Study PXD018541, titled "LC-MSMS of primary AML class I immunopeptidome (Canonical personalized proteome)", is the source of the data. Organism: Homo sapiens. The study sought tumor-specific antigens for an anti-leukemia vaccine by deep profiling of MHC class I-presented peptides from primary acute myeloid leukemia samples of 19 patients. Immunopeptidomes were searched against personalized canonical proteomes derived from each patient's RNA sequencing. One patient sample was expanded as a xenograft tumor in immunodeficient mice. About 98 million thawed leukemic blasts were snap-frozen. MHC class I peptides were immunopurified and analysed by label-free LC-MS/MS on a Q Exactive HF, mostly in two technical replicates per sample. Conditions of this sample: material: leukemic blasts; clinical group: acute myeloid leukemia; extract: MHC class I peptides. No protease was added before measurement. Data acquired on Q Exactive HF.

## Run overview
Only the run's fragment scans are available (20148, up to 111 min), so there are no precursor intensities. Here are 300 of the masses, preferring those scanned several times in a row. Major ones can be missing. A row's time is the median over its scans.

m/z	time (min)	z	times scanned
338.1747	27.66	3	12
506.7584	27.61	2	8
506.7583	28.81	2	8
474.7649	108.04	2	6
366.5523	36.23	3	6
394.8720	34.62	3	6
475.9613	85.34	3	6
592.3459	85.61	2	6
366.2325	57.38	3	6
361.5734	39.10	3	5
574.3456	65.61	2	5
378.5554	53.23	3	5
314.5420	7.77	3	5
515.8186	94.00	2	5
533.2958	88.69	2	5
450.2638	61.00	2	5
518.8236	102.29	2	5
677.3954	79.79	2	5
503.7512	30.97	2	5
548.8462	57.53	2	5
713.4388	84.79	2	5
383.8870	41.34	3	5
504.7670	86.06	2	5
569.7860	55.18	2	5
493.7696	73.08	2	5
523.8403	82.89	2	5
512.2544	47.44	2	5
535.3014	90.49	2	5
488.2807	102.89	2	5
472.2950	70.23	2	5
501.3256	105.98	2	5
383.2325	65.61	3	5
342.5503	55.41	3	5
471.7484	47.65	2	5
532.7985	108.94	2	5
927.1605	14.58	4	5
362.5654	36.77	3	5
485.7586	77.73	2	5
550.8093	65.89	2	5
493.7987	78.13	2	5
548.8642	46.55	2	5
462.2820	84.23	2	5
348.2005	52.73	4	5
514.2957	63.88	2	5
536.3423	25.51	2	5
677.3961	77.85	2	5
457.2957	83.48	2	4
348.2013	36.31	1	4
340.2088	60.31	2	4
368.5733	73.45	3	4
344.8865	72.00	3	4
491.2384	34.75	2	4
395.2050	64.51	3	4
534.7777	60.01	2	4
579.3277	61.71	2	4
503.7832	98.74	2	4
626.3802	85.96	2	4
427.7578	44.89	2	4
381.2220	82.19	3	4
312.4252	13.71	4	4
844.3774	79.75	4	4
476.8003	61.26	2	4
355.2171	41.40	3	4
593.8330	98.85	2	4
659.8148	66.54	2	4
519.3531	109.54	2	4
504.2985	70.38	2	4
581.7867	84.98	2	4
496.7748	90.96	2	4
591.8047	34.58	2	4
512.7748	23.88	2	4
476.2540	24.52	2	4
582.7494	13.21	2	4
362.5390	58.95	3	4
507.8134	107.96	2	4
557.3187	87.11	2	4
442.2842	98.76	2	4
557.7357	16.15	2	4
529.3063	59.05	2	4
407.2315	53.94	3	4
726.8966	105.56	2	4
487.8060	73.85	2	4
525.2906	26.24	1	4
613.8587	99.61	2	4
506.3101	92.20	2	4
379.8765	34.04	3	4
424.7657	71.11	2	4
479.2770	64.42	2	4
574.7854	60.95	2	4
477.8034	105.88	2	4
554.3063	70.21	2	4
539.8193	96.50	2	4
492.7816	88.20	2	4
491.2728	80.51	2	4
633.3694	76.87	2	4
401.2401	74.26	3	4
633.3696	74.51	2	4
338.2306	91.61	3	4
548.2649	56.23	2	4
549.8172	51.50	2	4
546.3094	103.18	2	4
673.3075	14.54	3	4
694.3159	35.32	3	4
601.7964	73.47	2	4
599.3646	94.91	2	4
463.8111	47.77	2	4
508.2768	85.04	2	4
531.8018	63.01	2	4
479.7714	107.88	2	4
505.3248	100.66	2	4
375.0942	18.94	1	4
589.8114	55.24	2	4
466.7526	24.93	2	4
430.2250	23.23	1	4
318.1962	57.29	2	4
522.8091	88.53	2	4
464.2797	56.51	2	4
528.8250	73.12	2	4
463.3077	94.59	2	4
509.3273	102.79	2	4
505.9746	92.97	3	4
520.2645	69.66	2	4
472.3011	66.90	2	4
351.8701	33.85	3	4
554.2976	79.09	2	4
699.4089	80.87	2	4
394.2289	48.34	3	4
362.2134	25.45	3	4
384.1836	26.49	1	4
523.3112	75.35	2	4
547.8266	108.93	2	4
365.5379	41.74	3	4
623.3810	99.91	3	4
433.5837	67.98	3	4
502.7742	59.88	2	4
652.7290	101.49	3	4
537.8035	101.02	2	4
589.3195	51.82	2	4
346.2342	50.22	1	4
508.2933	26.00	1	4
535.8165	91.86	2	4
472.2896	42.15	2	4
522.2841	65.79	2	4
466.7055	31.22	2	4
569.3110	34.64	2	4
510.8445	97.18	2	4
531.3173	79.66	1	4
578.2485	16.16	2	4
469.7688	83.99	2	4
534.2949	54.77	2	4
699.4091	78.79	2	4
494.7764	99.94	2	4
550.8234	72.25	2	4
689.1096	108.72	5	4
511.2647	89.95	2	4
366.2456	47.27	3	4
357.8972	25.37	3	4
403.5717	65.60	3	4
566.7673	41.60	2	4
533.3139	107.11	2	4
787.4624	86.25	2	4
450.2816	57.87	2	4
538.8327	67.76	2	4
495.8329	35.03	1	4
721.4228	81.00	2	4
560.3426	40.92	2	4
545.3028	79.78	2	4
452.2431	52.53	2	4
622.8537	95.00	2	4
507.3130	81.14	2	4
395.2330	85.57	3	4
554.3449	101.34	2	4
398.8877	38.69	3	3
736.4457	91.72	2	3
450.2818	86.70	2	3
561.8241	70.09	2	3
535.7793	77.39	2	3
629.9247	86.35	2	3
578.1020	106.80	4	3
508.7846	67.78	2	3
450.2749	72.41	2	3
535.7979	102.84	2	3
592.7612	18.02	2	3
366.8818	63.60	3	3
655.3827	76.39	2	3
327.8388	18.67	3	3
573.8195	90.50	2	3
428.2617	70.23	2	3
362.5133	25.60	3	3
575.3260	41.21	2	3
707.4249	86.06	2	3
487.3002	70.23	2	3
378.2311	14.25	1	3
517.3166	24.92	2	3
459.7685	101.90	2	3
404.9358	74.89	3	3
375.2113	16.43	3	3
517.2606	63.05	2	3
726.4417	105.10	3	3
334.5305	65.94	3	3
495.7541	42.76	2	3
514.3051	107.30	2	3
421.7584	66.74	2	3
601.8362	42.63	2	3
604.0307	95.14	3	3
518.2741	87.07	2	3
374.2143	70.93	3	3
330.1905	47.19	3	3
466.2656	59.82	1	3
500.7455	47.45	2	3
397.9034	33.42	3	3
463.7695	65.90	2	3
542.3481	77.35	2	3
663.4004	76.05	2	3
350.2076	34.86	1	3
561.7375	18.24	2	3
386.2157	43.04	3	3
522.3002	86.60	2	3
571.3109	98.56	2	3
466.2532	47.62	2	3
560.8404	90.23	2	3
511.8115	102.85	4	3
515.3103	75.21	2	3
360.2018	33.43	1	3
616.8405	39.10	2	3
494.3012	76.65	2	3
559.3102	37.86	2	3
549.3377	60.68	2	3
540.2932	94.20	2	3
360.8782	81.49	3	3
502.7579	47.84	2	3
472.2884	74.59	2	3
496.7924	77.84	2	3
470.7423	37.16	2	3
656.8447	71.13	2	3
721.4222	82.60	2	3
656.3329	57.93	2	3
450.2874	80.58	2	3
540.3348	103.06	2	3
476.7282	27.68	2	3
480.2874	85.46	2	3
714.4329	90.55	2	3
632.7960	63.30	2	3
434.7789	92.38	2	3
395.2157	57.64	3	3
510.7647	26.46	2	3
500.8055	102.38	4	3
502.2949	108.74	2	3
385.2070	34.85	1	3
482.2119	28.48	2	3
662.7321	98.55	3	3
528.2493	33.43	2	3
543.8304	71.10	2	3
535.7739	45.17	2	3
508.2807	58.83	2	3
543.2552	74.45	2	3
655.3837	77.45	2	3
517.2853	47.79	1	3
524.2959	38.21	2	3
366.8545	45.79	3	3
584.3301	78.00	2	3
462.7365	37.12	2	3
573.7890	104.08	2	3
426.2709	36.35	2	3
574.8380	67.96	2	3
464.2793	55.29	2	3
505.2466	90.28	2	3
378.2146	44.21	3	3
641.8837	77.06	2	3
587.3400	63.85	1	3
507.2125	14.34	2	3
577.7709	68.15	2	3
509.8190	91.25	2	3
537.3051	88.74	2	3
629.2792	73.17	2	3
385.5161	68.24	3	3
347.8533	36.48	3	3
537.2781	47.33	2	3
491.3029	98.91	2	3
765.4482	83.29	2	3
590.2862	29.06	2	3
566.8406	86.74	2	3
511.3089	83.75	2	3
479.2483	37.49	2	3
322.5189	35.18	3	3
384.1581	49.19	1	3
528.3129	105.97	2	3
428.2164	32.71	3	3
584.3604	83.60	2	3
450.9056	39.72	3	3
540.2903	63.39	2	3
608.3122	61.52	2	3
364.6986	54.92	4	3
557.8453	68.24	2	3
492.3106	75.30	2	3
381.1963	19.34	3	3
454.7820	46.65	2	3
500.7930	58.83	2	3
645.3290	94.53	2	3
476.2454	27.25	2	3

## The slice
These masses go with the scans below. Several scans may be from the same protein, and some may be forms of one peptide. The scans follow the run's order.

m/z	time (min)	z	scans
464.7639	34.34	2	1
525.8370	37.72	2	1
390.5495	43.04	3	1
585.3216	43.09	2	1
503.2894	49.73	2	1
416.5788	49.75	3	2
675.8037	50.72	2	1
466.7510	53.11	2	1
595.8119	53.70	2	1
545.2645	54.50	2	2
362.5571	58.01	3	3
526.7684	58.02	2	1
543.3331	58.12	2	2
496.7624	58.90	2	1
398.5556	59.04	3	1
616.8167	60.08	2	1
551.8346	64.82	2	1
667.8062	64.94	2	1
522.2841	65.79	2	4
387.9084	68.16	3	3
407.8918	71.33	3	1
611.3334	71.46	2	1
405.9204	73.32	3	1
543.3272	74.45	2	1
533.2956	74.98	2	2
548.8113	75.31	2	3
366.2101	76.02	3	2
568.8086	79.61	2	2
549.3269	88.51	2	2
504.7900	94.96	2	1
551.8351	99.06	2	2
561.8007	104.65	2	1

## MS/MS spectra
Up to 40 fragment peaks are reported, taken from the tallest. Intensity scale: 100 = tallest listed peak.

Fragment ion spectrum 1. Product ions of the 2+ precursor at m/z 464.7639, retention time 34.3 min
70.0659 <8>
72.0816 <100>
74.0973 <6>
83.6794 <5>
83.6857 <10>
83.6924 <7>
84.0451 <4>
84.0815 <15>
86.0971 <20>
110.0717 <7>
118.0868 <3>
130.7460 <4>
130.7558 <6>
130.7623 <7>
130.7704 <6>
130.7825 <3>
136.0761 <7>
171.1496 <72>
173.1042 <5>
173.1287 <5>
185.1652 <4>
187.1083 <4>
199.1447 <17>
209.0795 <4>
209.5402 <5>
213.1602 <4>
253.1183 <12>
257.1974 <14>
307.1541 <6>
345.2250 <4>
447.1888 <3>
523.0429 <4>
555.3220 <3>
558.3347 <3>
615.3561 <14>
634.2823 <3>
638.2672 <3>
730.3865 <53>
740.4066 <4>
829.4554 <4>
Labelled peaks: y1 at 118.0868, y3 at 345.2250, y5 at 558.3347, y6 at 615.3561, y7 at 730.3865, y8 at 829.4554, b2 at 199.1447, a2 at 171.1496, imm. V at 72.0816
ID: VVDGNVARV - almost certain, 99%
Protein: Adenine DNA glycosylase (MUTYH, Q9UIF7)

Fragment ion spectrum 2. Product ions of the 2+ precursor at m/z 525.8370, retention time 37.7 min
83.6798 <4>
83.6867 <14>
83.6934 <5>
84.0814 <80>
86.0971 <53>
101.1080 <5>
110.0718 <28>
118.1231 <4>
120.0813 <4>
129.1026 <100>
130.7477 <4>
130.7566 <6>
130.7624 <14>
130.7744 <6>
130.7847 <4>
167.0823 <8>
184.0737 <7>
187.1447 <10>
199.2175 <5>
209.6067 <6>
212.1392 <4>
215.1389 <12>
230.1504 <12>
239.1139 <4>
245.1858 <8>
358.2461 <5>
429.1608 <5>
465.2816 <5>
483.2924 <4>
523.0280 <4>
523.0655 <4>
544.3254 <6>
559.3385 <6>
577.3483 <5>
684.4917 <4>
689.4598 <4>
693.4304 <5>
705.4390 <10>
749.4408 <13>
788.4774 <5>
Labelled peaks: y2 at 245.1858, y4 at 483.2924, y6 at 693.4304, b2 at 230.1504, b3 at 358.2461, b6 at 705.4390, y4-H2O at 465.2816, b2-H2O at 212.1392, b7-H2O at 788.4774, a1 at 101.1080, imm. K-NH3 at 84.0814, imm. L/I at 86.0971, imm. H at 110.0718
ID: KTKPIHTII - almost certain, 99%
Protein: MAX gene-associated protein (MGA, Q8IWI9)

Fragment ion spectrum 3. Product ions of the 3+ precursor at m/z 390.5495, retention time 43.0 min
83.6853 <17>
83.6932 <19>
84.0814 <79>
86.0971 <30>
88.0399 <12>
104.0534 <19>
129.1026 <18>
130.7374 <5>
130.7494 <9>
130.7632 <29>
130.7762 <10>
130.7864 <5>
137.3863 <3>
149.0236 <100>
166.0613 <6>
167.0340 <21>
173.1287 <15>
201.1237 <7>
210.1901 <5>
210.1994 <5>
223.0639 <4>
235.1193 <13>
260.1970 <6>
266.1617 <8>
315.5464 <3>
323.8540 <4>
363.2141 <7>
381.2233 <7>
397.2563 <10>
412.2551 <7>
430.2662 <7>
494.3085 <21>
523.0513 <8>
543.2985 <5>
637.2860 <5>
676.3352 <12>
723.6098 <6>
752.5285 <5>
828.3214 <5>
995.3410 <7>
Labelled peaks: y2 at 260.1970, y3 at 397.2563, y4 at 494.3085, b4 at 430.2662, b6 at 676.3352, b4-H2O at 412.2551, b5-H2O at 543.2985, PHK internal at 363.2141, imm. K-NH3 at 84.0814, imm. L/I at 86.0971, imm. D at 88.0399, imm. M at 104.0534
ID: KSLTMDPHKL - highly likely, 90%
Protein: Protein MTSS 1 (MTSS1, O43312)

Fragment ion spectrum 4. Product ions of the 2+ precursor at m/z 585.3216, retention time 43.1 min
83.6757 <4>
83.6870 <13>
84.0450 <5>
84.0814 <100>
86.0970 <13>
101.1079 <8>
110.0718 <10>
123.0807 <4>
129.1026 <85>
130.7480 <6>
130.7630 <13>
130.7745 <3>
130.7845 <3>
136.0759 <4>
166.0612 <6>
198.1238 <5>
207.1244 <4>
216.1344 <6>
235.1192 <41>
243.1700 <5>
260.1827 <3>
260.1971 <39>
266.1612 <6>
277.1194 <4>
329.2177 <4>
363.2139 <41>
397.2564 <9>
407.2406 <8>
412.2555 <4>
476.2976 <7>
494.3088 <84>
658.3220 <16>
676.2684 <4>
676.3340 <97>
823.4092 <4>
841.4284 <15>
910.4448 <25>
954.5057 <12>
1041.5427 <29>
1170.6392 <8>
The same neutral mass as scan 3, in a different charge state and at about the same time. Shared peaks include that scan's b6, y2, y3 and y4.
Labelled peaks: y2 at 260.1971, y3 at 397.2564, y4 at 494.3088, y7 at 841.4284, y8 at 954.5057, y9 at 1041.5427, b2 at 216.1344, b3 at 329.2177, b6 at 676.3340, b8 at 910.4448, y2-NH3 at 243.1700, y4-H2O at 476.2976, y7-H2O at 823.4092, b2-H2O at 198.1238, b4-H2O at 412.2555, b6-H2O at 658.3220, a1 at 101.1079, PH-CO internal at 207.1244, PH internal at 235.1192, HK internal at 266.1612, PHK internal at 363.2139, imm. K-NH3 at 84.0814, imm. L/I at 86.0970, imm. H at 110.0718
ID: KSLTMDPHKL - almost certain, 99%
Protein: Protein MTSS 1 (MTSS1, O43312)

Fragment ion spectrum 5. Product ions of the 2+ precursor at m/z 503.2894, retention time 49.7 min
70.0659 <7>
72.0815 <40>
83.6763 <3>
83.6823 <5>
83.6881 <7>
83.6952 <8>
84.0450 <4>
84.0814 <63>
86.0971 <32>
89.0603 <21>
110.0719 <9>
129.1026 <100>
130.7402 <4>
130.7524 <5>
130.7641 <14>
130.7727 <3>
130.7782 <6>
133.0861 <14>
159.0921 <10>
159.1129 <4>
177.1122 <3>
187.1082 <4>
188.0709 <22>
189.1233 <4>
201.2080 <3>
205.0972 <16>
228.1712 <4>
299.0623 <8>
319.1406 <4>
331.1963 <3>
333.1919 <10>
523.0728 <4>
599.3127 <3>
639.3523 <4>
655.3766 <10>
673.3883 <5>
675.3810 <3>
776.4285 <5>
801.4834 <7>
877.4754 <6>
Labelled peaks: y1 at 205.0972, y2 at 333.1919, y6 at 675.3810, y7 at 776.4285, y8 at 877.4754, b3 at 331.1963, b7 at 673.3883, b8 at 801.4834, b7-H2O at 655.3766, imm. V at 72.0815, imm. K-NH3 at 84.0814, imm. W at 159.0921
ID: KTTVGSVKW - almost certain, 99%
Protein: AP-1 complex subunit mu-1 (AP1M1, Q9BXS5)

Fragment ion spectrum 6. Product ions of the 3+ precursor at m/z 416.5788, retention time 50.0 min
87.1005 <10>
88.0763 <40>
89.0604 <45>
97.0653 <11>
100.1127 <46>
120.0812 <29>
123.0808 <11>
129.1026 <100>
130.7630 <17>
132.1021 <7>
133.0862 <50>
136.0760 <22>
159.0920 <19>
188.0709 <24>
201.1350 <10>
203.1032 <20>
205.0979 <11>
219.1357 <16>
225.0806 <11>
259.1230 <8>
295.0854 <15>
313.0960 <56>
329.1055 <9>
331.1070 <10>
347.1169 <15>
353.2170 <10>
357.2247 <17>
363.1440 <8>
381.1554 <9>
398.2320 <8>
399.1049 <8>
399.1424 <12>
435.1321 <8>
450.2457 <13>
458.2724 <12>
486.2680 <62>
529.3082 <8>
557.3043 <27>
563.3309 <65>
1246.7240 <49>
Labelled peaks: y3 at 450.2457, y4 at 563.3309, b3 at 357.2247, b4 at 486.2680, b5 at 557.3043, a4 at 458.2724, a5 at 529.3082, imm. F at 120.0812
ID: RSIEAKLRQF - almost certain, 99%
Protein: Protein MTSS 1 (MTSS1, O43312)

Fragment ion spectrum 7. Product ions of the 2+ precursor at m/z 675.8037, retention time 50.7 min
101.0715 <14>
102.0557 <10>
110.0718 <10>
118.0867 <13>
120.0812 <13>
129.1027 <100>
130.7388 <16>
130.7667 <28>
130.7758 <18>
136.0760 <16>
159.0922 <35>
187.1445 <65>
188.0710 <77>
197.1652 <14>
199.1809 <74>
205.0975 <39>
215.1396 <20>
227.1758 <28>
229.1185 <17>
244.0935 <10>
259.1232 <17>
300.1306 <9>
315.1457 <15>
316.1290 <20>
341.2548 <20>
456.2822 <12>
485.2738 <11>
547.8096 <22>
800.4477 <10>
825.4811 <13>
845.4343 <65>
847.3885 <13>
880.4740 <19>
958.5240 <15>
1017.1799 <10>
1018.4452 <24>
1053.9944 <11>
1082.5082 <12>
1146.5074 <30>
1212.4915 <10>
Labelled peaks: y1 at 205.0975, b3 at 341.2548, b4 at 456.2822, b7 at 847.3885, b9 at 1018.4452, b10 at 1146.5074, y2-H2O at 315.1457, y2-NH3 at 316.1290, b10-CH4SO at 1082.5082, imm. Q at 101.0715, imm. E at 102.0557, imm. W at 159.0922
ID: KVLDDM(+15.99)EGNQW - almost certain, 99%
Protein: Serine/threonine-protein kinase VRK2 (VRK2, Q86Y07)

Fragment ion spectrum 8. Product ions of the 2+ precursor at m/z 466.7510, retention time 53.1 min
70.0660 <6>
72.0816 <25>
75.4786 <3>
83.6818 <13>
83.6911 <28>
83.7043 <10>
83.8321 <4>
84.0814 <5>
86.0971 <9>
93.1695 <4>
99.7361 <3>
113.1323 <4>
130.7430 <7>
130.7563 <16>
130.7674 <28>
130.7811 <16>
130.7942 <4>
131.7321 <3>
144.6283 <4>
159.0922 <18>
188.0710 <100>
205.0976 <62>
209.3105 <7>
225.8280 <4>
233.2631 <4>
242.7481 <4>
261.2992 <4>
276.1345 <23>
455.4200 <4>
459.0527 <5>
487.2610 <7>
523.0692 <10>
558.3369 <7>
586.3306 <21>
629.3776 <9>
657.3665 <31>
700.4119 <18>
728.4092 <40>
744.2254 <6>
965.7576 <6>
Labelled peaks: y1 at 205.0976, y2 at 276.1345, b5 at 487.2610, b6 at 586.3306, b7 at 657.3665, b8 at 728.4092, a6 at 558.3369, a7 at 629.3776, a8 at 700.4119, imm. V at 72.0816, imm. W at 159.0922
ID: RSAATVAAW - almost certain, 98%
Protein: Short transient receptor potential channel 4-associated protein (TRPC4AP, Q8TEL6)

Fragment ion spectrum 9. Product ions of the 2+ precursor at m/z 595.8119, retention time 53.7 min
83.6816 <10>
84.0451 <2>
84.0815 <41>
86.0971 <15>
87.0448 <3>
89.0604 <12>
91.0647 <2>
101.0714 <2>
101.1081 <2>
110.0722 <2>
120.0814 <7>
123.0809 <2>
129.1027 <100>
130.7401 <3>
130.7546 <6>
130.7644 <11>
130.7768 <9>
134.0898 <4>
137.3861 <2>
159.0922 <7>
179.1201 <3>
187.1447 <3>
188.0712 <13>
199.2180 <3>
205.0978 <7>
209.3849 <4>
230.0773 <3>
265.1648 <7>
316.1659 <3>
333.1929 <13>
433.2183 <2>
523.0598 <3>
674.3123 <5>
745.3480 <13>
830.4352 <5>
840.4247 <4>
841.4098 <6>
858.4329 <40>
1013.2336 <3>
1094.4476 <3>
Labelled peaks: y1 at 205.0978, y2 at 333.1929, b6 at 674.3123, b7 at 745.3480, b8 at 858.4329, y2-NH3 at 316.1659, b8-H2O at 840.4247, b8-NH3 at 841.4098, a1 at 101.1081, a8 at 830.4352, imm. Q-NH3 at 84.0451, imm. K-NH3 at 84.0815, imm. L/I at 86.0971, imm. Q at 101.0714, imm. W at 159.0922
ID: KSNQTDAIKW - highly likely, 90%
Protein: Gamma-tubulin complex component 4 (TUBGCP4, Q9UGJ1)

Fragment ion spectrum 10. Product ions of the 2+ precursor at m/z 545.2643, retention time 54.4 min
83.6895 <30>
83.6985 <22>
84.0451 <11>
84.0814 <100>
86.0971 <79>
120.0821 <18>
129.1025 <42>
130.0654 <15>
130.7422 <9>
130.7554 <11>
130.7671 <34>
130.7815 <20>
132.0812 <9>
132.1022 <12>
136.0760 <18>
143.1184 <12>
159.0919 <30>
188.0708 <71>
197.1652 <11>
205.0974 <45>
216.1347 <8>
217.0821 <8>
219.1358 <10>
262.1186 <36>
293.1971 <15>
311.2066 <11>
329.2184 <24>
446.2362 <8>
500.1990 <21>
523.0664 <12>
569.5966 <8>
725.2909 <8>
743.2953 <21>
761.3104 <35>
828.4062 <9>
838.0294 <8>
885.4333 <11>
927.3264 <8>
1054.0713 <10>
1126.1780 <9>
Labelled peaks: y1 at 205.0974, y2 at 262.1186, y7 at 761.3104, b2 at 216.1347, b3 at 329.2184, b8 at 828.4062, b9 at 885.4333, y7-H2O at 743.2953, b3-H2O at 311.2066, PADTD internal at 500.1990, imm. K-NH3 at 84.0814, imm. L/I at 86.0971, imm. W at 159.0919
ID: KSLPADTDGW - highly likely, 90%
Protein: Developmental pluripotency-associated protein 4 (DPPA4, Q7L190)

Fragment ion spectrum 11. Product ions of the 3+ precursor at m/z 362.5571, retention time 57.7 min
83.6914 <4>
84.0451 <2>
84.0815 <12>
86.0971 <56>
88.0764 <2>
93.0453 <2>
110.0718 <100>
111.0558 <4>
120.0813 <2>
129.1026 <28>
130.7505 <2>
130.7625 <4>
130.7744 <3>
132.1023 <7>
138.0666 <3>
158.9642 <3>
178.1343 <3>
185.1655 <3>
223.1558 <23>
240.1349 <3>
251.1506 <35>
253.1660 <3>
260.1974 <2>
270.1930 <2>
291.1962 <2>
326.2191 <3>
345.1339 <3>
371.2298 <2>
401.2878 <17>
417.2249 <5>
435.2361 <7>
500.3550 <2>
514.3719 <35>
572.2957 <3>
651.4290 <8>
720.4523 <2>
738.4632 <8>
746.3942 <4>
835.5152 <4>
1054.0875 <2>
Labelled peaks: y1 at 132.1023, y3 at 401.2878, y4 at 514.3719, y5 at 651.4290, y5²⁺ at 326.2191, y6 at 738.4632, y7 at 835.5152, b2 at 251.1506, b4 at 435.2361, b5 at 572.2957, y6-H2O at 720.4523, b4-H2O at 417.2249, a2 at 223.1558, IR internal at 270.1930, imm. L/I at 86.0971, imm. H at 110.0718
ID: HLPSHIRIL - almost certain, 99%
Protein: Pseudouridylate synthase 1 homolog (PUS1, Q9Y606)

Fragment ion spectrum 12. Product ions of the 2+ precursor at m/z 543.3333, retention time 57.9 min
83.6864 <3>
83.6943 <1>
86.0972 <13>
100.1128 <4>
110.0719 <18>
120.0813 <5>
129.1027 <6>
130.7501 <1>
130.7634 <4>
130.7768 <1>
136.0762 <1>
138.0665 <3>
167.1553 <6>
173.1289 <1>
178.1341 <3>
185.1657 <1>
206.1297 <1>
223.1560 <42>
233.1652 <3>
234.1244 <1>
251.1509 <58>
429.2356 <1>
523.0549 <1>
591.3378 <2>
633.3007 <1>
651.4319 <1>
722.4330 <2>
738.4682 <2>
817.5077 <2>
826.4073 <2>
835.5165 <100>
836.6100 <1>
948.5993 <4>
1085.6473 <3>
The same neutral mass as scan 11, in a different charge state and at about the same time. Shared peaks include scan 11's b2, y5, y6 and y7.
Labelled peaks: y5 at 651.4319, y6 at 738.4682, y7 at 835.5165, y8 at 948.5993, b2 at 251.1509, y7-H2O at 817.5077, a2 at 223.1560, PSHIR internal at 591.3378, imm. L/I at 86.0972, imm. H at 110.0719
ID: HLPSHIRIL - almost certain, 99%
Protein: Pseudouridylate synthase 1 homolog (PUS1, Q9Y606)

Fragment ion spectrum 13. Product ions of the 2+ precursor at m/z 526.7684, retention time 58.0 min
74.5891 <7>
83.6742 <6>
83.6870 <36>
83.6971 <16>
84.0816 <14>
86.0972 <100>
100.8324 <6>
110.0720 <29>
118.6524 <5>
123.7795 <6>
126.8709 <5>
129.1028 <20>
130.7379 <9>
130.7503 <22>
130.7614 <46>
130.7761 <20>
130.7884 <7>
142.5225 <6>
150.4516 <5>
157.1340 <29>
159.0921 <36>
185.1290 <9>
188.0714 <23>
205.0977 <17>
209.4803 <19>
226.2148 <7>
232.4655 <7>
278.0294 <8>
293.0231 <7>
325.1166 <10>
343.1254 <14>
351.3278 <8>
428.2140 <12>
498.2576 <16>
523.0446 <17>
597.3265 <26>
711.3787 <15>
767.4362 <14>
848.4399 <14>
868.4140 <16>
Labelled peaks: y1 at 205.0977, y3 at 498.2576, y4 at 597.3265, y6 at 767.4362, b4 at 343.1254, b7 at 711.3787, b8 at 848.4399, b4-H2O at 325.1166, imm. L/I at 86.0972, imm. H at 110.0720, imm. W at 159.0921
ID: (-17.03)-QSSGLVRHW - almost certain, 99%
Protein: Zinc finger protein with KRAB and SCAN domains 8 (ZKSCAN8, Q15776)

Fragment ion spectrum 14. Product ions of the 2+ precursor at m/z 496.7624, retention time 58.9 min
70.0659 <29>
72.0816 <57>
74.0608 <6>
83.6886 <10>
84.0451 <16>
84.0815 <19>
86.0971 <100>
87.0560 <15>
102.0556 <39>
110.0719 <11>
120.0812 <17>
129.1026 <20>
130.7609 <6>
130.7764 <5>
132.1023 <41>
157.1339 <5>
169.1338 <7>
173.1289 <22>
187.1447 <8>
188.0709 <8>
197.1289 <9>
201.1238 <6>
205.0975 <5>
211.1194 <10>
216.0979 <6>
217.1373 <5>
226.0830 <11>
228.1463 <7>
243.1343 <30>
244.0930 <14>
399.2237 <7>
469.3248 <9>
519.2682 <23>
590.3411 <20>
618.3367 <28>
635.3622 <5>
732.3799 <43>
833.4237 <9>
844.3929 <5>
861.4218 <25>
Labelled peaks: y1 at 132.1023, b2 at 228.1463, b5 at 519.2682, b6 at 618.3367, b7 at 732.3799, b8 at 861.4218, y2-H2O at 243.1343, b2-NH3 at 211.1194, b8-NH3 at 844.3929, a6 at 590.3411, a8 at 833.4237, FG internal at 205.0975, NE-CO internal at 216.0979, NE-H2O internal at 226.0830, NE internal at 244.0930, imm. V at 72.0816, imm. E-H2O at 84.0451, imm. L/I at 86.0971, imm. N at 87.0560, imm. E at 102.0556, imm. F at 120.0812
ID: ARFGSVNEL - almost certain, 99%
Protein: Zinc finger protein Rlf (RLF, Q13129)

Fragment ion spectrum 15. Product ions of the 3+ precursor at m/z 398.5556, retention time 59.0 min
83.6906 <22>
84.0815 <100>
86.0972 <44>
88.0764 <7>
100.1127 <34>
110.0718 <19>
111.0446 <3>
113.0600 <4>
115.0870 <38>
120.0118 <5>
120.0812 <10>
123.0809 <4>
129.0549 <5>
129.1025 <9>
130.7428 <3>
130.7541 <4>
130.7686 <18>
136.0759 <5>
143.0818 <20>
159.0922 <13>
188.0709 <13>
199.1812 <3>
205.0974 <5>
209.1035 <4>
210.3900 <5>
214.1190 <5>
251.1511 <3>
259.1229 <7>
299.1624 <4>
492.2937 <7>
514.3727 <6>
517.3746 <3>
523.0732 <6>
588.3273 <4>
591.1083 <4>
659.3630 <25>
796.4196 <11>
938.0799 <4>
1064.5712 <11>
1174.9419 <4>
Labelled peaks: y1 at 205.0974, y4 at 588.3273, y5 at 659.3630, y6 at 796.4196, b2 at 143.0818, b3 at 214.1190, a2 at 115.0870, imm. L/I at 86.0972, imm. H at 110.0718, imm. W at 159.0922
ID: AAAALHAQVRW - almost certain, 99%
Protein: RNA-binding protein with multiple splicing 2 (RBPMS2, Q6ZRY4)

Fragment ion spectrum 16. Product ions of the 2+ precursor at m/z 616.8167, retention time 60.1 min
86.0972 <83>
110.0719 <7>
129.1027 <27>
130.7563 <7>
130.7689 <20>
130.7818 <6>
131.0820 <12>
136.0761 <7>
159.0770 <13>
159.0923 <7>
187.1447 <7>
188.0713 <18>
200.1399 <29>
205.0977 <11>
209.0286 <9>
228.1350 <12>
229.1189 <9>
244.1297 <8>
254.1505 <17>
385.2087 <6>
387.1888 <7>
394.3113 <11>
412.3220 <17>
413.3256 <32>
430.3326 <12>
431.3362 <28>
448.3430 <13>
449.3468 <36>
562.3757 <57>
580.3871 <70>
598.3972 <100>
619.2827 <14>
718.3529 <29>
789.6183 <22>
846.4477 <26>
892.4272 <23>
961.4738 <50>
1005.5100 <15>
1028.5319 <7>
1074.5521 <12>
Labelled peaks: y1 at 205.0977, y4 at 619.2827, y5 at 718.3529, y6 at 846.4477, y7 at 961.4738, y8 at 1074.5521, b2 at 159.0770, b4 at 387.1888, b9 at 1028.5319, b3-H2O at 254.1505, a2 at 131.0820, imm. L/I at 86.0972, imm. W at 159.0923
ID: GTLDKVREEW - almost certain, 99%
Protein: Proline-serine-threonine phosphatase-interacting protein 2 (PSTPIP2, Q9H939)

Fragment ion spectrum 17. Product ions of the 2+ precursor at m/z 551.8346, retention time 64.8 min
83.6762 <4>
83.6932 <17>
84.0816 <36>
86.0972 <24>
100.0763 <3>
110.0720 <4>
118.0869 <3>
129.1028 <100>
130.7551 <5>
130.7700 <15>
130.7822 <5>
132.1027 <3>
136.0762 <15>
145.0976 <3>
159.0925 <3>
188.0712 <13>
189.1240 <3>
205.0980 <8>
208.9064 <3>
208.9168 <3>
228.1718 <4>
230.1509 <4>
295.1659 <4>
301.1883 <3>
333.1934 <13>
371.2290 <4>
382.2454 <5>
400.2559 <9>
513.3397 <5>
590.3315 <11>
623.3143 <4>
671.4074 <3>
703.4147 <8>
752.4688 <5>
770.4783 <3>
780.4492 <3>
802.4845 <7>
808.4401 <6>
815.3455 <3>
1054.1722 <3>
Labelled peaks: y1 at 205.0980, y2 at 333.1934, y5 at 590.3315, y6 at 703.4147, y7 at 802.4845, b3 at 301.1883, b4 at 400.2559, b5 at 513.3397, b7 at 671.4074, b8 at 770.4783, b4-H2O at 382.2454, b8-H2O at 752.4688, a2 at 145.0976, VLGT internal at 371.2290, imm. K-NH3 at 84.0816, imm. L/I at 86.0972, imm. W at 159.0925
ID: ATKVLGTVKW - almost certain, 99%
Protein: Y-box-binding protein 1 (YBX1, P67809) (or a close relative)

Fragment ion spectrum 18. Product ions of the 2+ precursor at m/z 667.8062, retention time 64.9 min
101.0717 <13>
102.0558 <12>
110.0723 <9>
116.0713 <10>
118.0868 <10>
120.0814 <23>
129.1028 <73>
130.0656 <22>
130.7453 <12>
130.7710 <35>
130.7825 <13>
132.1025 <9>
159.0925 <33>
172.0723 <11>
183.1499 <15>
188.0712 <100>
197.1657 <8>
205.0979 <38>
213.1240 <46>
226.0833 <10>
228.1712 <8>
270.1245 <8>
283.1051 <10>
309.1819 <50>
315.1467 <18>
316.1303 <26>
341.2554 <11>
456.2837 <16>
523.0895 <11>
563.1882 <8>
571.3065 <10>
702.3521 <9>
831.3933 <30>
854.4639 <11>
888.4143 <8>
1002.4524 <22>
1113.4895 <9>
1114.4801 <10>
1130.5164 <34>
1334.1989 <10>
Relative to scan 7, the neutral mass is about 16.00 Da lighter. Shared peaks include that scan's b3, b4 and y1. Shifted by that mass: scan 7's b7 to 831.3933, b9 to 1002.4524, b10 to 1130.5164.
Labelled peaks: y1 at 205.0979, b2 at 228.1712, b3 at 341.2554, b4 at 456.2837, b5 at 571.3065, b6 at 702.3521, b7 at 831.3933, b8 at 888.4143, b9 at 1002.4524, b10 at 1130.5164, y2-H2O at 315.1467, y2-NH3 at 316.1303, b10-NH3 at 1113.4895, imm. Q at 101.0717, imm. E at 102.0558, imm. W at 159.0925
ID: KVLDDMEGNQW - almost certain, 99%
Protein: Serine/threonine-protein kinase VRK2 (VRK2, Q86Y07)

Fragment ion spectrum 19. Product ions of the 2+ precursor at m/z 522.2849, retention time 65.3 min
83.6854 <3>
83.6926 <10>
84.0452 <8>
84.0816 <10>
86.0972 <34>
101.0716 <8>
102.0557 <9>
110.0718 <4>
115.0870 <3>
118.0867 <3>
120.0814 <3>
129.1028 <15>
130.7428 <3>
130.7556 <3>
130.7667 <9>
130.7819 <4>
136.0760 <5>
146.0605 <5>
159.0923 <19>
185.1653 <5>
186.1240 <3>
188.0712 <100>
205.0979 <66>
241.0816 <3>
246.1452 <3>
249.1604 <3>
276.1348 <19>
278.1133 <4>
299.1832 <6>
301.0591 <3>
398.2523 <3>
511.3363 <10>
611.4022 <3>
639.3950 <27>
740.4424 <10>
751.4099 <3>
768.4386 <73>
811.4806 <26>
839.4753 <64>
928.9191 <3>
Labelled peaks: y1 at 205.0979, y2 at 276.1348, b3 at 299.1832, b4 at 398.2523, b5 at 511.3363, b6 at 639.3950, b7 at 768.4386, b8 at 839.4753, b7-NH3 at 751.4099, a2 at 115.0870, a6 at 611.4022, a7 at 740.4424, a8 at 811.4806, imm. E-H2O at 84.0452, imm. L/I at 86.0972, imm. Q at 101.0716, imm. E at 102.0557, imm. W at 159.0923
ID: AARVLQEAW - almost certain, 99%
Protein: Intermediate conductance calcium-activated potassium channel protein 4 (KCNN4, O15554)

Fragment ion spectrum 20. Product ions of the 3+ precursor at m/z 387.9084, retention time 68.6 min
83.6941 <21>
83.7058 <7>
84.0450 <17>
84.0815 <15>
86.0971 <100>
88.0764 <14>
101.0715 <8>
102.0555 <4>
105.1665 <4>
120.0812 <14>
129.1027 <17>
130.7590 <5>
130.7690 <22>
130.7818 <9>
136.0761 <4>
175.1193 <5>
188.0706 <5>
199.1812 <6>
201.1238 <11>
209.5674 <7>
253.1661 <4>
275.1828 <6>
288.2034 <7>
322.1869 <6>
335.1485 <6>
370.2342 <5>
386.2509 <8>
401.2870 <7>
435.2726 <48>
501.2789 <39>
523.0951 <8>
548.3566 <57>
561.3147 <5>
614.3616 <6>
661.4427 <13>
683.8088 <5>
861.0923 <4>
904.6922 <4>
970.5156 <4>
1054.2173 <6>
Labelled peaks: y2 at 322.1869, y3 at 435.2726, y4 at 548.3566, y5 at 661.4427, b3 at 386.2509, b4 at 501.2789, b5 at 614.3616, imm. K-NH3 at 84.0815, imm. L/I at 86.0971, imm. F at 120.0812
ID: RTKDILIRF - almost certain, 99%
Protein: Heparan-alpha-glucosaminide N-acetyltransferase (HGSNAT, Q68CP4)

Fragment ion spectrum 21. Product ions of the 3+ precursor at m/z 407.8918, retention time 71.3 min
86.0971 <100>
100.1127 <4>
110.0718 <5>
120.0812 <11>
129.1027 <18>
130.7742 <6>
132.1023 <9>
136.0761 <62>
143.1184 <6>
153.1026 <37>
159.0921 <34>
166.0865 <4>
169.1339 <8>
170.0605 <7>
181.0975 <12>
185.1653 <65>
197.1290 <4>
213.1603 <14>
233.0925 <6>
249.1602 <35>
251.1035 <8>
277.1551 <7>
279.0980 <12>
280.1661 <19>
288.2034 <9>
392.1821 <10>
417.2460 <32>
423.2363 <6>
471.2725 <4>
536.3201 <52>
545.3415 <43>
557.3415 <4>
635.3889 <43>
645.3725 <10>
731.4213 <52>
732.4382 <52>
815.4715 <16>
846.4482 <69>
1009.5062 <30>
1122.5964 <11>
Labelled peaks: y1 at 132.1023, y2 at 288.2034, y3 at 417.2460, y4 at 545.3415, y5 at 731.4213, y6 at 846.4482, y7 at 1009.5062, y8 at 1122.5964, b2 at 213.1603, a2 at 185.1653, LY-CO internal at 249.1602, YD-CO internal at 251.1035, LY internal at 277.1551, YD internal at 279.0980, LYD internal at 392.1821, imm. L/I at 86.0971, imm. Y at 136.0761, imm. W at 159.0921
ID: VLYDWKERL - almost certain, 99%
Protein: C-myc promoter-binding protein (DENND4A, Q7Z401)

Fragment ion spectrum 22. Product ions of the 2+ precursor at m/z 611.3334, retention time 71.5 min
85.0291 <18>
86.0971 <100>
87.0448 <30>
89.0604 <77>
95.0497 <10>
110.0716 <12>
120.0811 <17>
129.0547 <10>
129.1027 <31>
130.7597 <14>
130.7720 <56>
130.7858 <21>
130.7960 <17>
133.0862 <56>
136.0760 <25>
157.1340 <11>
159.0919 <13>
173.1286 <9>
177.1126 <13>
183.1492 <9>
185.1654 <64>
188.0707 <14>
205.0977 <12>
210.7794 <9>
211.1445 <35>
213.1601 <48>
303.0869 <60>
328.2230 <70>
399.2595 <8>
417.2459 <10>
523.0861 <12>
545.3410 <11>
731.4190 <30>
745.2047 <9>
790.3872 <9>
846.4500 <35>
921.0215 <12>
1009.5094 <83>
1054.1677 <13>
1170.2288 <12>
The same neutral mass as scan 21, in a different charge state and at about the same time. Recurring here: that scan's b2, y3, y4, y5, y6 and y7.
Labelled peaks: y3 at 417.2459, y4 at 545.3410, y5 at 731.4190, y6 at 846.4500, y7 at 1009.5094, b2 at 213.1601, a2 at 185.1654, imm. L/I at 86.0971, imm. Y at 136.0760, imm. W at 159.0919
ID: VLYDWKERL - almost certain, 99%
Protein: C-myc promoter-binding protein (DENND4A, Q7Z401)

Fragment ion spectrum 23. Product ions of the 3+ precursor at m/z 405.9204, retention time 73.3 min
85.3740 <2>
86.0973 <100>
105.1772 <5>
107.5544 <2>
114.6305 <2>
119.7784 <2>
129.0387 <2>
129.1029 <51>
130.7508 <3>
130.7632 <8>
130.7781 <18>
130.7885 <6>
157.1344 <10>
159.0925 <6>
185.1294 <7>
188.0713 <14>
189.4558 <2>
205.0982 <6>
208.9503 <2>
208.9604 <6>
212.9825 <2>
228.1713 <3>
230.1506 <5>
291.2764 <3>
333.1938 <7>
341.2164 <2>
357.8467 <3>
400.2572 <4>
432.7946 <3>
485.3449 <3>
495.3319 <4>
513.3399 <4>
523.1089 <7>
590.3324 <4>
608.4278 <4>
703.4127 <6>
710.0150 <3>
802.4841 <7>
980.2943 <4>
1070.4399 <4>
Labelled peaks: y1 at 205.0982, y2 at 333.1938, y5 at 590.3324, y6 at 703.4127, y7 at 802.4841, b2 at 185.1294, b5 at 513.3399, b5-H2O at 495.3319, a2 at 157.1344, a5 at 485.3449, KV internal at 228.1713, TK internal at 230.1506, ATKV internal at 400.2572, imm. L/I at 86.0973, imm. W at 159.0925
ID: IATKVLGTVKW - about even, 50%; else LATKVLGTVKW - about even, 50%
These differ only by I and L, which have the same mass.
Protein: Y-box-binding protein 1 (YBX1, P67809) (or a close relative)

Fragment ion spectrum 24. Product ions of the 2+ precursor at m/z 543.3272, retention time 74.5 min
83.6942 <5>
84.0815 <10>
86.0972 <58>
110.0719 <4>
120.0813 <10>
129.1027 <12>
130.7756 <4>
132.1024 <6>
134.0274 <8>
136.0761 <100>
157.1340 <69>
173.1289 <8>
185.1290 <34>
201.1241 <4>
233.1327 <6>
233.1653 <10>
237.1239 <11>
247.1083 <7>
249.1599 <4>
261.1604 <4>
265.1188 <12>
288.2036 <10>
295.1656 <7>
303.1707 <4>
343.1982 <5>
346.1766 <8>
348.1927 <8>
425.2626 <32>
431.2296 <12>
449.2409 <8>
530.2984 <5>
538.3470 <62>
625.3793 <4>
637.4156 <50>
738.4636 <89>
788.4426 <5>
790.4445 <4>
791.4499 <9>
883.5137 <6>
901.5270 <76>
Labelled peaks: y1 at 132.1024, y2 at 288.2036, y3 at 425.2626, y4 at 538.3470, y5 at 637.4156, y6 at 738.4636, y7 at 901.5270, b2 at 185.1290, b3 at 348.1927, b4 at 449.2409, y4-NH3²⁺ at 261.1604, y7-H2O at 883.5137, b4-H2O at 431.2296, b5-H2O at 530.2984, a2 at 157.1340, TV-CO internal at 173.1289, TV internal at 201.1241, YT-CO internal at 237.1239, YT-H2O internal at 247.1083, YT internal at 265.1188, imm. L/I at 86.0972, imm. H at 110.0719, imm. Y at 136.0761
ID: ALYTVLHRL - almost certain, 99%
Protein: Protein unc-13 homolog D (UNC13D, Q70J99)

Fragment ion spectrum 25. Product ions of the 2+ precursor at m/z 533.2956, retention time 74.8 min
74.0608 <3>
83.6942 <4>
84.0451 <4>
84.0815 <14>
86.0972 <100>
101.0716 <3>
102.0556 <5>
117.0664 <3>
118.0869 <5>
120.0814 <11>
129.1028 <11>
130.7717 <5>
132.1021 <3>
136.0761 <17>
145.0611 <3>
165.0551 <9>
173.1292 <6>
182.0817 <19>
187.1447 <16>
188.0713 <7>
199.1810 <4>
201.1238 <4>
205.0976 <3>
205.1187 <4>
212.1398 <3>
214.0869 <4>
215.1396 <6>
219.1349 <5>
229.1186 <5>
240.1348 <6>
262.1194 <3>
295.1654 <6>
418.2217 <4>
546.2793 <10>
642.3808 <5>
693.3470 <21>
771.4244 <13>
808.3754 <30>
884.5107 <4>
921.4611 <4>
Labelled peaks: y1 at 182.0817, y2 at 295.1654, b6 at 642.3808, b7 at 771.4244, b8 at 884.5107, b2-H2O at 212.1398, TL-CO internal at 187.1447, LD-CO internal at 201.1238, TL internal at 215.1396, LD internal at 229.1186, imm. T at 74.0608, imm. E-H2O at 84.0451, imm. K-NH3 at 84.0815, imm. L/I at 86.0972, imm. E at 102.0556, imm. Y at 136.0761
ID: KTLDAIELY - highly likely, 90%
Protein: WD repeat-containing protein 35 (WDR35, Q9P2L0)
Apparently also in the isolation window: GSLDFQRGW, 2+, precursor 533.26. Ions: b2 at 145.0611, y1 at 205.0976, y2 at 262.1194, y3 at 418.2217, y4 at 546.2793, y5 at 693.3470, y6 at 808.3754, y7 at 921.4611

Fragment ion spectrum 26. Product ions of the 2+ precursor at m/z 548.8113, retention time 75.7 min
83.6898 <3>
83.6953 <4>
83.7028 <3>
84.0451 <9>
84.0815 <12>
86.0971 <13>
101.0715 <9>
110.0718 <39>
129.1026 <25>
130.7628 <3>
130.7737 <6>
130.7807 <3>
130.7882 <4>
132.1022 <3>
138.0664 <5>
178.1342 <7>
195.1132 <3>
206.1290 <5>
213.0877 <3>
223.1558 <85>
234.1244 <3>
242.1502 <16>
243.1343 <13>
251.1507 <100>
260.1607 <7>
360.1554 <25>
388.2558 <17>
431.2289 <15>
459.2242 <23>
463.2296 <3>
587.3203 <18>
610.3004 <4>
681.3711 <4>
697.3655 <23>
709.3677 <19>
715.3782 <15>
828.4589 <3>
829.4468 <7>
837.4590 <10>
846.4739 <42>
Labelled peaks: y1 at 132.1022, y2 at 260.1607, y3 at 388.2558, y7 at 846.4739, b2 at 251.1507, b4 at 463.2296, b5 at 610.3004, b6 at 709.3677, b7 at 837.4590, y2-H2O at 242.1502, y2-NH3 at 243.1343, y7-H2O at 828.4589, y7-NH3 at 829.4468, a2 at 223.1558, a6 at 681.3711, PD internal at 213.0877, PDF internal at 360.1554, PDFV internal at 459.2242, PDFVK internal at 587.3203, PDFVKQ internal at 715.3782, imm. Q-NH3 at 84.0451, imm. K-NH3 at 84.0815, imm. L/I at 86.0971, imm. Q at 101.0715, imm. H at 110.0718
ID: HLPDFVKQL - almost certain, 99%
Protein: Centrosome-associated protein 350 (CEP350, Q5VT06)

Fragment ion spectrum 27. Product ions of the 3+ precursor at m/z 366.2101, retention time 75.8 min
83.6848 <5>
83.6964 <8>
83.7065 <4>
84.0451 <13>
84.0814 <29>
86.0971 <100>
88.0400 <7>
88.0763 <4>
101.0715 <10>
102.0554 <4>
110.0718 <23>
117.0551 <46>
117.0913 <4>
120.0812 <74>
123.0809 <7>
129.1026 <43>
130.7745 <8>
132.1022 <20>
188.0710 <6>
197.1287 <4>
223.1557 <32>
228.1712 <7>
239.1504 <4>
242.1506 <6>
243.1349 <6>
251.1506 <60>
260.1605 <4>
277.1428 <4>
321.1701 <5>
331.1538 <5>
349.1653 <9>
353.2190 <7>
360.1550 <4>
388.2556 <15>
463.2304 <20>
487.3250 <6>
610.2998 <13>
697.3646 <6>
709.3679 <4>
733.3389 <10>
Same neutral mass as scan 26, at another charge and at about the same time. Recurring here: scan 26's b2, b4, b5, b6, y1, y2 and y3.
Labelled peaks: y1 at 132.1022, y2 at 260.1605, y3 at 388.2556, y4 at 487.3250, b2 at 251.1506, b4 at 463.2304, b5 at 610.2998, b6 at 709.3679, y2-H2O at 242.1506, y2-NH3 at 243.1349, a2 at 223.1557, VK internal at 228.1712, PDF internal at 360.1550, imm. Q-NH3 at 84.0451, imm. K-NH3 at 84.0814, imm. L/I at 86.0971, imm. D at 88.0400, imm. Q at 101.0715, imm. H at 110.0718, imm. F at 120.0812
ID: HLPDFVKQL - almost certain, 99%
Protein: Centrosome-associated protein 350 (CEP350, Q5VT06)

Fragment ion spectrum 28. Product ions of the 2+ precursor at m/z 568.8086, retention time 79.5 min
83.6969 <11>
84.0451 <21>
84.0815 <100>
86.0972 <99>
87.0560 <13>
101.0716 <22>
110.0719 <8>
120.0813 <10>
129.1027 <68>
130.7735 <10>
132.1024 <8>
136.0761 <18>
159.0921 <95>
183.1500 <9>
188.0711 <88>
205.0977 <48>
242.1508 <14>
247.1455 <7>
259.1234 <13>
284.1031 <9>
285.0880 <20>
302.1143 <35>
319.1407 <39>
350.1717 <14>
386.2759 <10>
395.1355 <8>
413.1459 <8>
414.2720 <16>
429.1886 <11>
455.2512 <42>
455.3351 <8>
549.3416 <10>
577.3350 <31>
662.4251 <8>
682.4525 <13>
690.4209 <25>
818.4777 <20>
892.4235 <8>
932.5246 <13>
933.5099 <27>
Labelled peaks: y1 at 205.0977, y2 at 319.1407, b4 at 414.2720, b5 at 577.3350, b6 at 690.4209, b7 at 818.4777, b8 at 932.5246, y2-NH3 at 302.1143, y3-H2O at 429.1886, y7-NH3 at 892.4235, a4 at 386.2759, a5 at 549.3416, a6 at 662.4251, LQ internal at 242.1508, SVY internal at 350.1717, imm. Q-NH3 at 84.0451, imm. K-NH3 at 84.0815, imm. L/I at 86.0972, imm. N at 87.0560, imm. Q at 101.0716, imm. Y at 136.0761, imm. W at 159.0921
ID: KVSVYLQNW - almost certain, 99%
Protein: COP9 signalosome complex subunit 1 (GPS1, Q13098)

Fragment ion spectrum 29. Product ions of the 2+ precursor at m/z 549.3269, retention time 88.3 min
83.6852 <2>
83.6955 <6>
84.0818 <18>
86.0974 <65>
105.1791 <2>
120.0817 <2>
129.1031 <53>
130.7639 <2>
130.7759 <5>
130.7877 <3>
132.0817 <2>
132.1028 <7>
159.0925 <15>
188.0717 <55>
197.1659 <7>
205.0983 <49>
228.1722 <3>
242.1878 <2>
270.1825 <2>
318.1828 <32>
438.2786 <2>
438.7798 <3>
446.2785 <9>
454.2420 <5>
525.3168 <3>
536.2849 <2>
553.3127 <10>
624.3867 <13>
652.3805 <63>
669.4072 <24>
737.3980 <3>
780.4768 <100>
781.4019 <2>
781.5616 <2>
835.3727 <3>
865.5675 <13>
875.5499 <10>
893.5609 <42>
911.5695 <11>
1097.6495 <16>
Labelled peaks: y1 at 205.0983, y2 at 318.1828, y3 at 446.2785, b4 at 454.2420, b5 at 553.3127, b6 at 652.3805, b7 at 780.4768, b8 at 893.5609, b5-NH3 at 536.2849, b8-H2O at 875.5499, b8-H2O²⁺ at 438.2786, a5 at 525.3168, a6 at 624.3867, a8 at 865.5675, precursor at 1097.6495, VK internal at 228.1722, KL internal at 242.1878, imm. K-NH3 at 84.0818, imm. L/I at 86.0974, imm. W at 159.0925
ID: (-17.03)-QVSRVVKLW - almost certain, 99%
Protein: Coatomer subunit beta' (COPB2, P35606)

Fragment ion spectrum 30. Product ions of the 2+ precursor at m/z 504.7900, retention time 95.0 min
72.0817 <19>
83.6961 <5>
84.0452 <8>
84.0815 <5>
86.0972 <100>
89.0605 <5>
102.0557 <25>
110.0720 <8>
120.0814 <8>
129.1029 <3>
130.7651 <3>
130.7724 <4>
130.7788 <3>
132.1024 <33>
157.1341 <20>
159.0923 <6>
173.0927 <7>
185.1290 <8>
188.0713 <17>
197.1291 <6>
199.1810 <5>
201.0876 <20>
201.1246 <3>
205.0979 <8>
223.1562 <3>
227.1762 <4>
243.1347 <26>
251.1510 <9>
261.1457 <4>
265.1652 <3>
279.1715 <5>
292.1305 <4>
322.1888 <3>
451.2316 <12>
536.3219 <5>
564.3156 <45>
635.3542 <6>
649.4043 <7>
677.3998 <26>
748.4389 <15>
Labelled peaks: y1 at 132.1024, y2 at 261.1457, b2 at 251.1510, b3 at 322.1888, b4 at 451.2316, b5 at 564.3156, b6 at 677.3998, b7 at 748.4389, y2-H2O at 243.1347, a2 at 223.1562, a5 at 536.3219, a6 at 649.4043, LA-CO internal at 157.1341, AE-CO internal at 173.0927, LA internal at 185.1290, LI-CO internal at 199.1810, AE internal at 201.0876, LI internal at 227.1762, imm. E-H2O at 84.0452, imm. L/I at 86.0972, imm. E at 102.0557, imm. H at 110.0720
ID: HLAELIAEL - almost certain, 99%
Protein: E3 ubiquitin-protein ligase TRIM11 (TRIM11, Q96F44)

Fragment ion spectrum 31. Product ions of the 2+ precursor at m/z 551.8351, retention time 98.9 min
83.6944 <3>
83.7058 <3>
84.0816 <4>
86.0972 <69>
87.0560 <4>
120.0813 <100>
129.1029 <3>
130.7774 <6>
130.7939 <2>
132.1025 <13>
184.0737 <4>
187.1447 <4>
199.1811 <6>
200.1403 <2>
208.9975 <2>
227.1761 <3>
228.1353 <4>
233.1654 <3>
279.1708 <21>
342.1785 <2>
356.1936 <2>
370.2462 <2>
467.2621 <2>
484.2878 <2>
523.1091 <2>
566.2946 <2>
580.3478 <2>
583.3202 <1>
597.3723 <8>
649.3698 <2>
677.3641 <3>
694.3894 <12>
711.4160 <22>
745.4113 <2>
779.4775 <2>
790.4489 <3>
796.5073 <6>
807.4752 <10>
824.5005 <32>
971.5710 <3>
Labelled peaks: y1 at 132.1025, y2 at 279.1708, b3 at 370.2462, b4 at 484.2878, b5 at 597.3723, b6 at 711.4160, b7 at 824.5005, b8 at 971.5710, b4-NH3 at 467.2621, b5-NH3 at 580.3478, b6-NH3 at 694.3894, b7-NH3 at 807.4752, a7 at 796.5073, NL-CO internal at 200.1403, NL internal at 228.1353, NLN internal at 342.1785, LQN internal at 356.1936, imm. K-NH3 at 84.0816, imm. L/I at 86.0972, imm. N at 87.0560, imm. F at 120.0813
ID: KLQNLNIFL - almost certain, 99%
Protein: Ubiquitin-like modifier-activating enzyme 6 (UBA6, A0AVT1)

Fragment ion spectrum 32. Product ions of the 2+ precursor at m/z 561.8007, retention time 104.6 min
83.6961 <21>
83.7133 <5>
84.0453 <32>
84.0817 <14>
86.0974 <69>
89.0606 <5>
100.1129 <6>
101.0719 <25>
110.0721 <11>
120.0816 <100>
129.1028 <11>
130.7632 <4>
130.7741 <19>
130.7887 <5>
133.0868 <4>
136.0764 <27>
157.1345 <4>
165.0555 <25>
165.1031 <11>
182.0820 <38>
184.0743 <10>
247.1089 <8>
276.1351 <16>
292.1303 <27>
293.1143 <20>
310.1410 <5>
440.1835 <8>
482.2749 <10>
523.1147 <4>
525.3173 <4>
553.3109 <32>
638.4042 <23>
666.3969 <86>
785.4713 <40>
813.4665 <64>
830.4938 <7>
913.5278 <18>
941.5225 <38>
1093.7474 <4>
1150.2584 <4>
Labelled peaks: y1 at 182.0820, y2 at 310.1410, b4 at 482.2749, b5 at 553.3109, b6 at 666.3969, b7 at 813.4665, b8 at 941.5225, y2-H2O at 292.1303, y2-NH3 at 293.1143, y3-NH3 at 440.1835, a1 at 84.0453, a5 at 525.3173, a6 at 638.4042, a7 at 785.4713, a8 at 913.5278, FQ internal at 276.1351, imm. L/I at 86.0974, imm. Q at 101.0719, imm. F at 120.0816, imm. Y at 136.0764
ID: (-17.03)-QTLRALFQY - almost certain, 99%
Protein: Ubiquitin-associated and SH3 domain-containing protein A (UBASH3A, P57075)

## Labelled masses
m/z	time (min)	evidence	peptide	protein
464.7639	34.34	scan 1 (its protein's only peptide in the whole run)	VVDGNVARV	MUTYH (rests on one peptide)
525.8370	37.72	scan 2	KTKPIHTII	MGA
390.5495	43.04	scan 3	KSLTMDPHKL	MTSS1
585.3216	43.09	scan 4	KSLTMDPHKL	MTSS1
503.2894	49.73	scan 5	KTTVGSVKW	AP1M1
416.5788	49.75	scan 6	RSIEAKLRQF	MTSS1
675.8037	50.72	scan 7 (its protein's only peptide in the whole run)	KVLDDM(+15.99)EGNQW	VRK2 (rests on one peptide)
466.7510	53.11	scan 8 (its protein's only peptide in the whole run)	RSAATVAAW	TRPC4AP (rests on one peptide)
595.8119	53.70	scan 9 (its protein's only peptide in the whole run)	KSNQTDAIKW	TUBGCP4 (rests on one peptide)
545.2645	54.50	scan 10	KSLPADTDGW	DPPA4
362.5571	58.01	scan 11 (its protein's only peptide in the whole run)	HLPSHIRIL	PUS1 (rests on one peptide)
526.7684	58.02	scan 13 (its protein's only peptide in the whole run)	(-17.03)-QSSGLVRHW	ZKSCAN8 (rests on one peptide)
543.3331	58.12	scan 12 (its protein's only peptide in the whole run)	HLPSHIRIL	PUS1 (rests on one peptide)
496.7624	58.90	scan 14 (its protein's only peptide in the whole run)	ARFGSVNEL	RLF (rests on one peptide)
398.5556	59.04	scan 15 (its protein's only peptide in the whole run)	AAAALHAQVRW	RBPMS2 (rests on one peptide)
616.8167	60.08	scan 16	GTLDKVREEW	PSTPIP2
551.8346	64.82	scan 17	ATKVLGTVKW	YBX1 (or a close relative)
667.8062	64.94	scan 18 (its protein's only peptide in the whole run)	KVLDDMEGNQW	VRK2 (rests on one peptide)
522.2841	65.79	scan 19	AARVLQEAW	KCNN4
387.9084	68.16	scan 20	RTKDILIRF	HGSNAT
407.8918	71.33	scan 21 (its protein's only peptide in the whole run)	VLYDWKERL	DENND4A (rests on one peptide)
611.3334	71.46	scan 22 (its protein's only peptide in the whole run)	VLYDWKERL	DENND4A (rests on one peptide)
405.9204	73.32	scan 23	IATKVLGTVKW (I or L uncertain)	YBX1 (or a close relative)
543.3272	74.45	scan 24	ALYTVLHRL	UNC13D
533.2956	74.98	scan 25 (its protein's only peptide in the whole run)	KTLDAIELY	WDR35 (rests on one peptide)
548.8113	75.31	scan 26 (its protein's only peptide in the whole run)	HLPDFVKQL	CEP350 (rests on one peptide)
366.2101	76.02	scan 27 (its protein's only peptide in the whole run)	HLPDFVKQL	CEP350 (rests on one peptide)
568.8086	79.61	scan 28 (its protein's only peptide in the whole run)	KVSVYLQNW	GPS1 (rests on one peptide)
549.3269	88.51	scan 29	(-17.03)-QVSRVVKLW	COPB2
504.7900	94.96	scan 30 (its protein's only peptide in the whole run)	HLAELIAEL	TRIM11 (rests on one peptide)
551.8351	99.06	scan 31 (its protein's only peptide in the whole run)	KLQNLNIFL	UBA6 (rests on one peptide)
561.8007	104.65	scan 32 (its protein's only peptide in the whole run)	(-17.03)-QTLRALFQY	UBASH3A (rests on one peptide)

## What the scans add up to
- Scans 3, 4 and 6: 2 peptides of Protein MTSS 1 (MTSS1, O43312). These scans cover residues 87-96 and 227-236 of its 755 residues.
- Scans 17 and 23: 2 peptides of Y-box-binding protein 1 (YBX1, P67809). These scans cover residues 55-65 of its 324 residues. Each could also come from a close relative.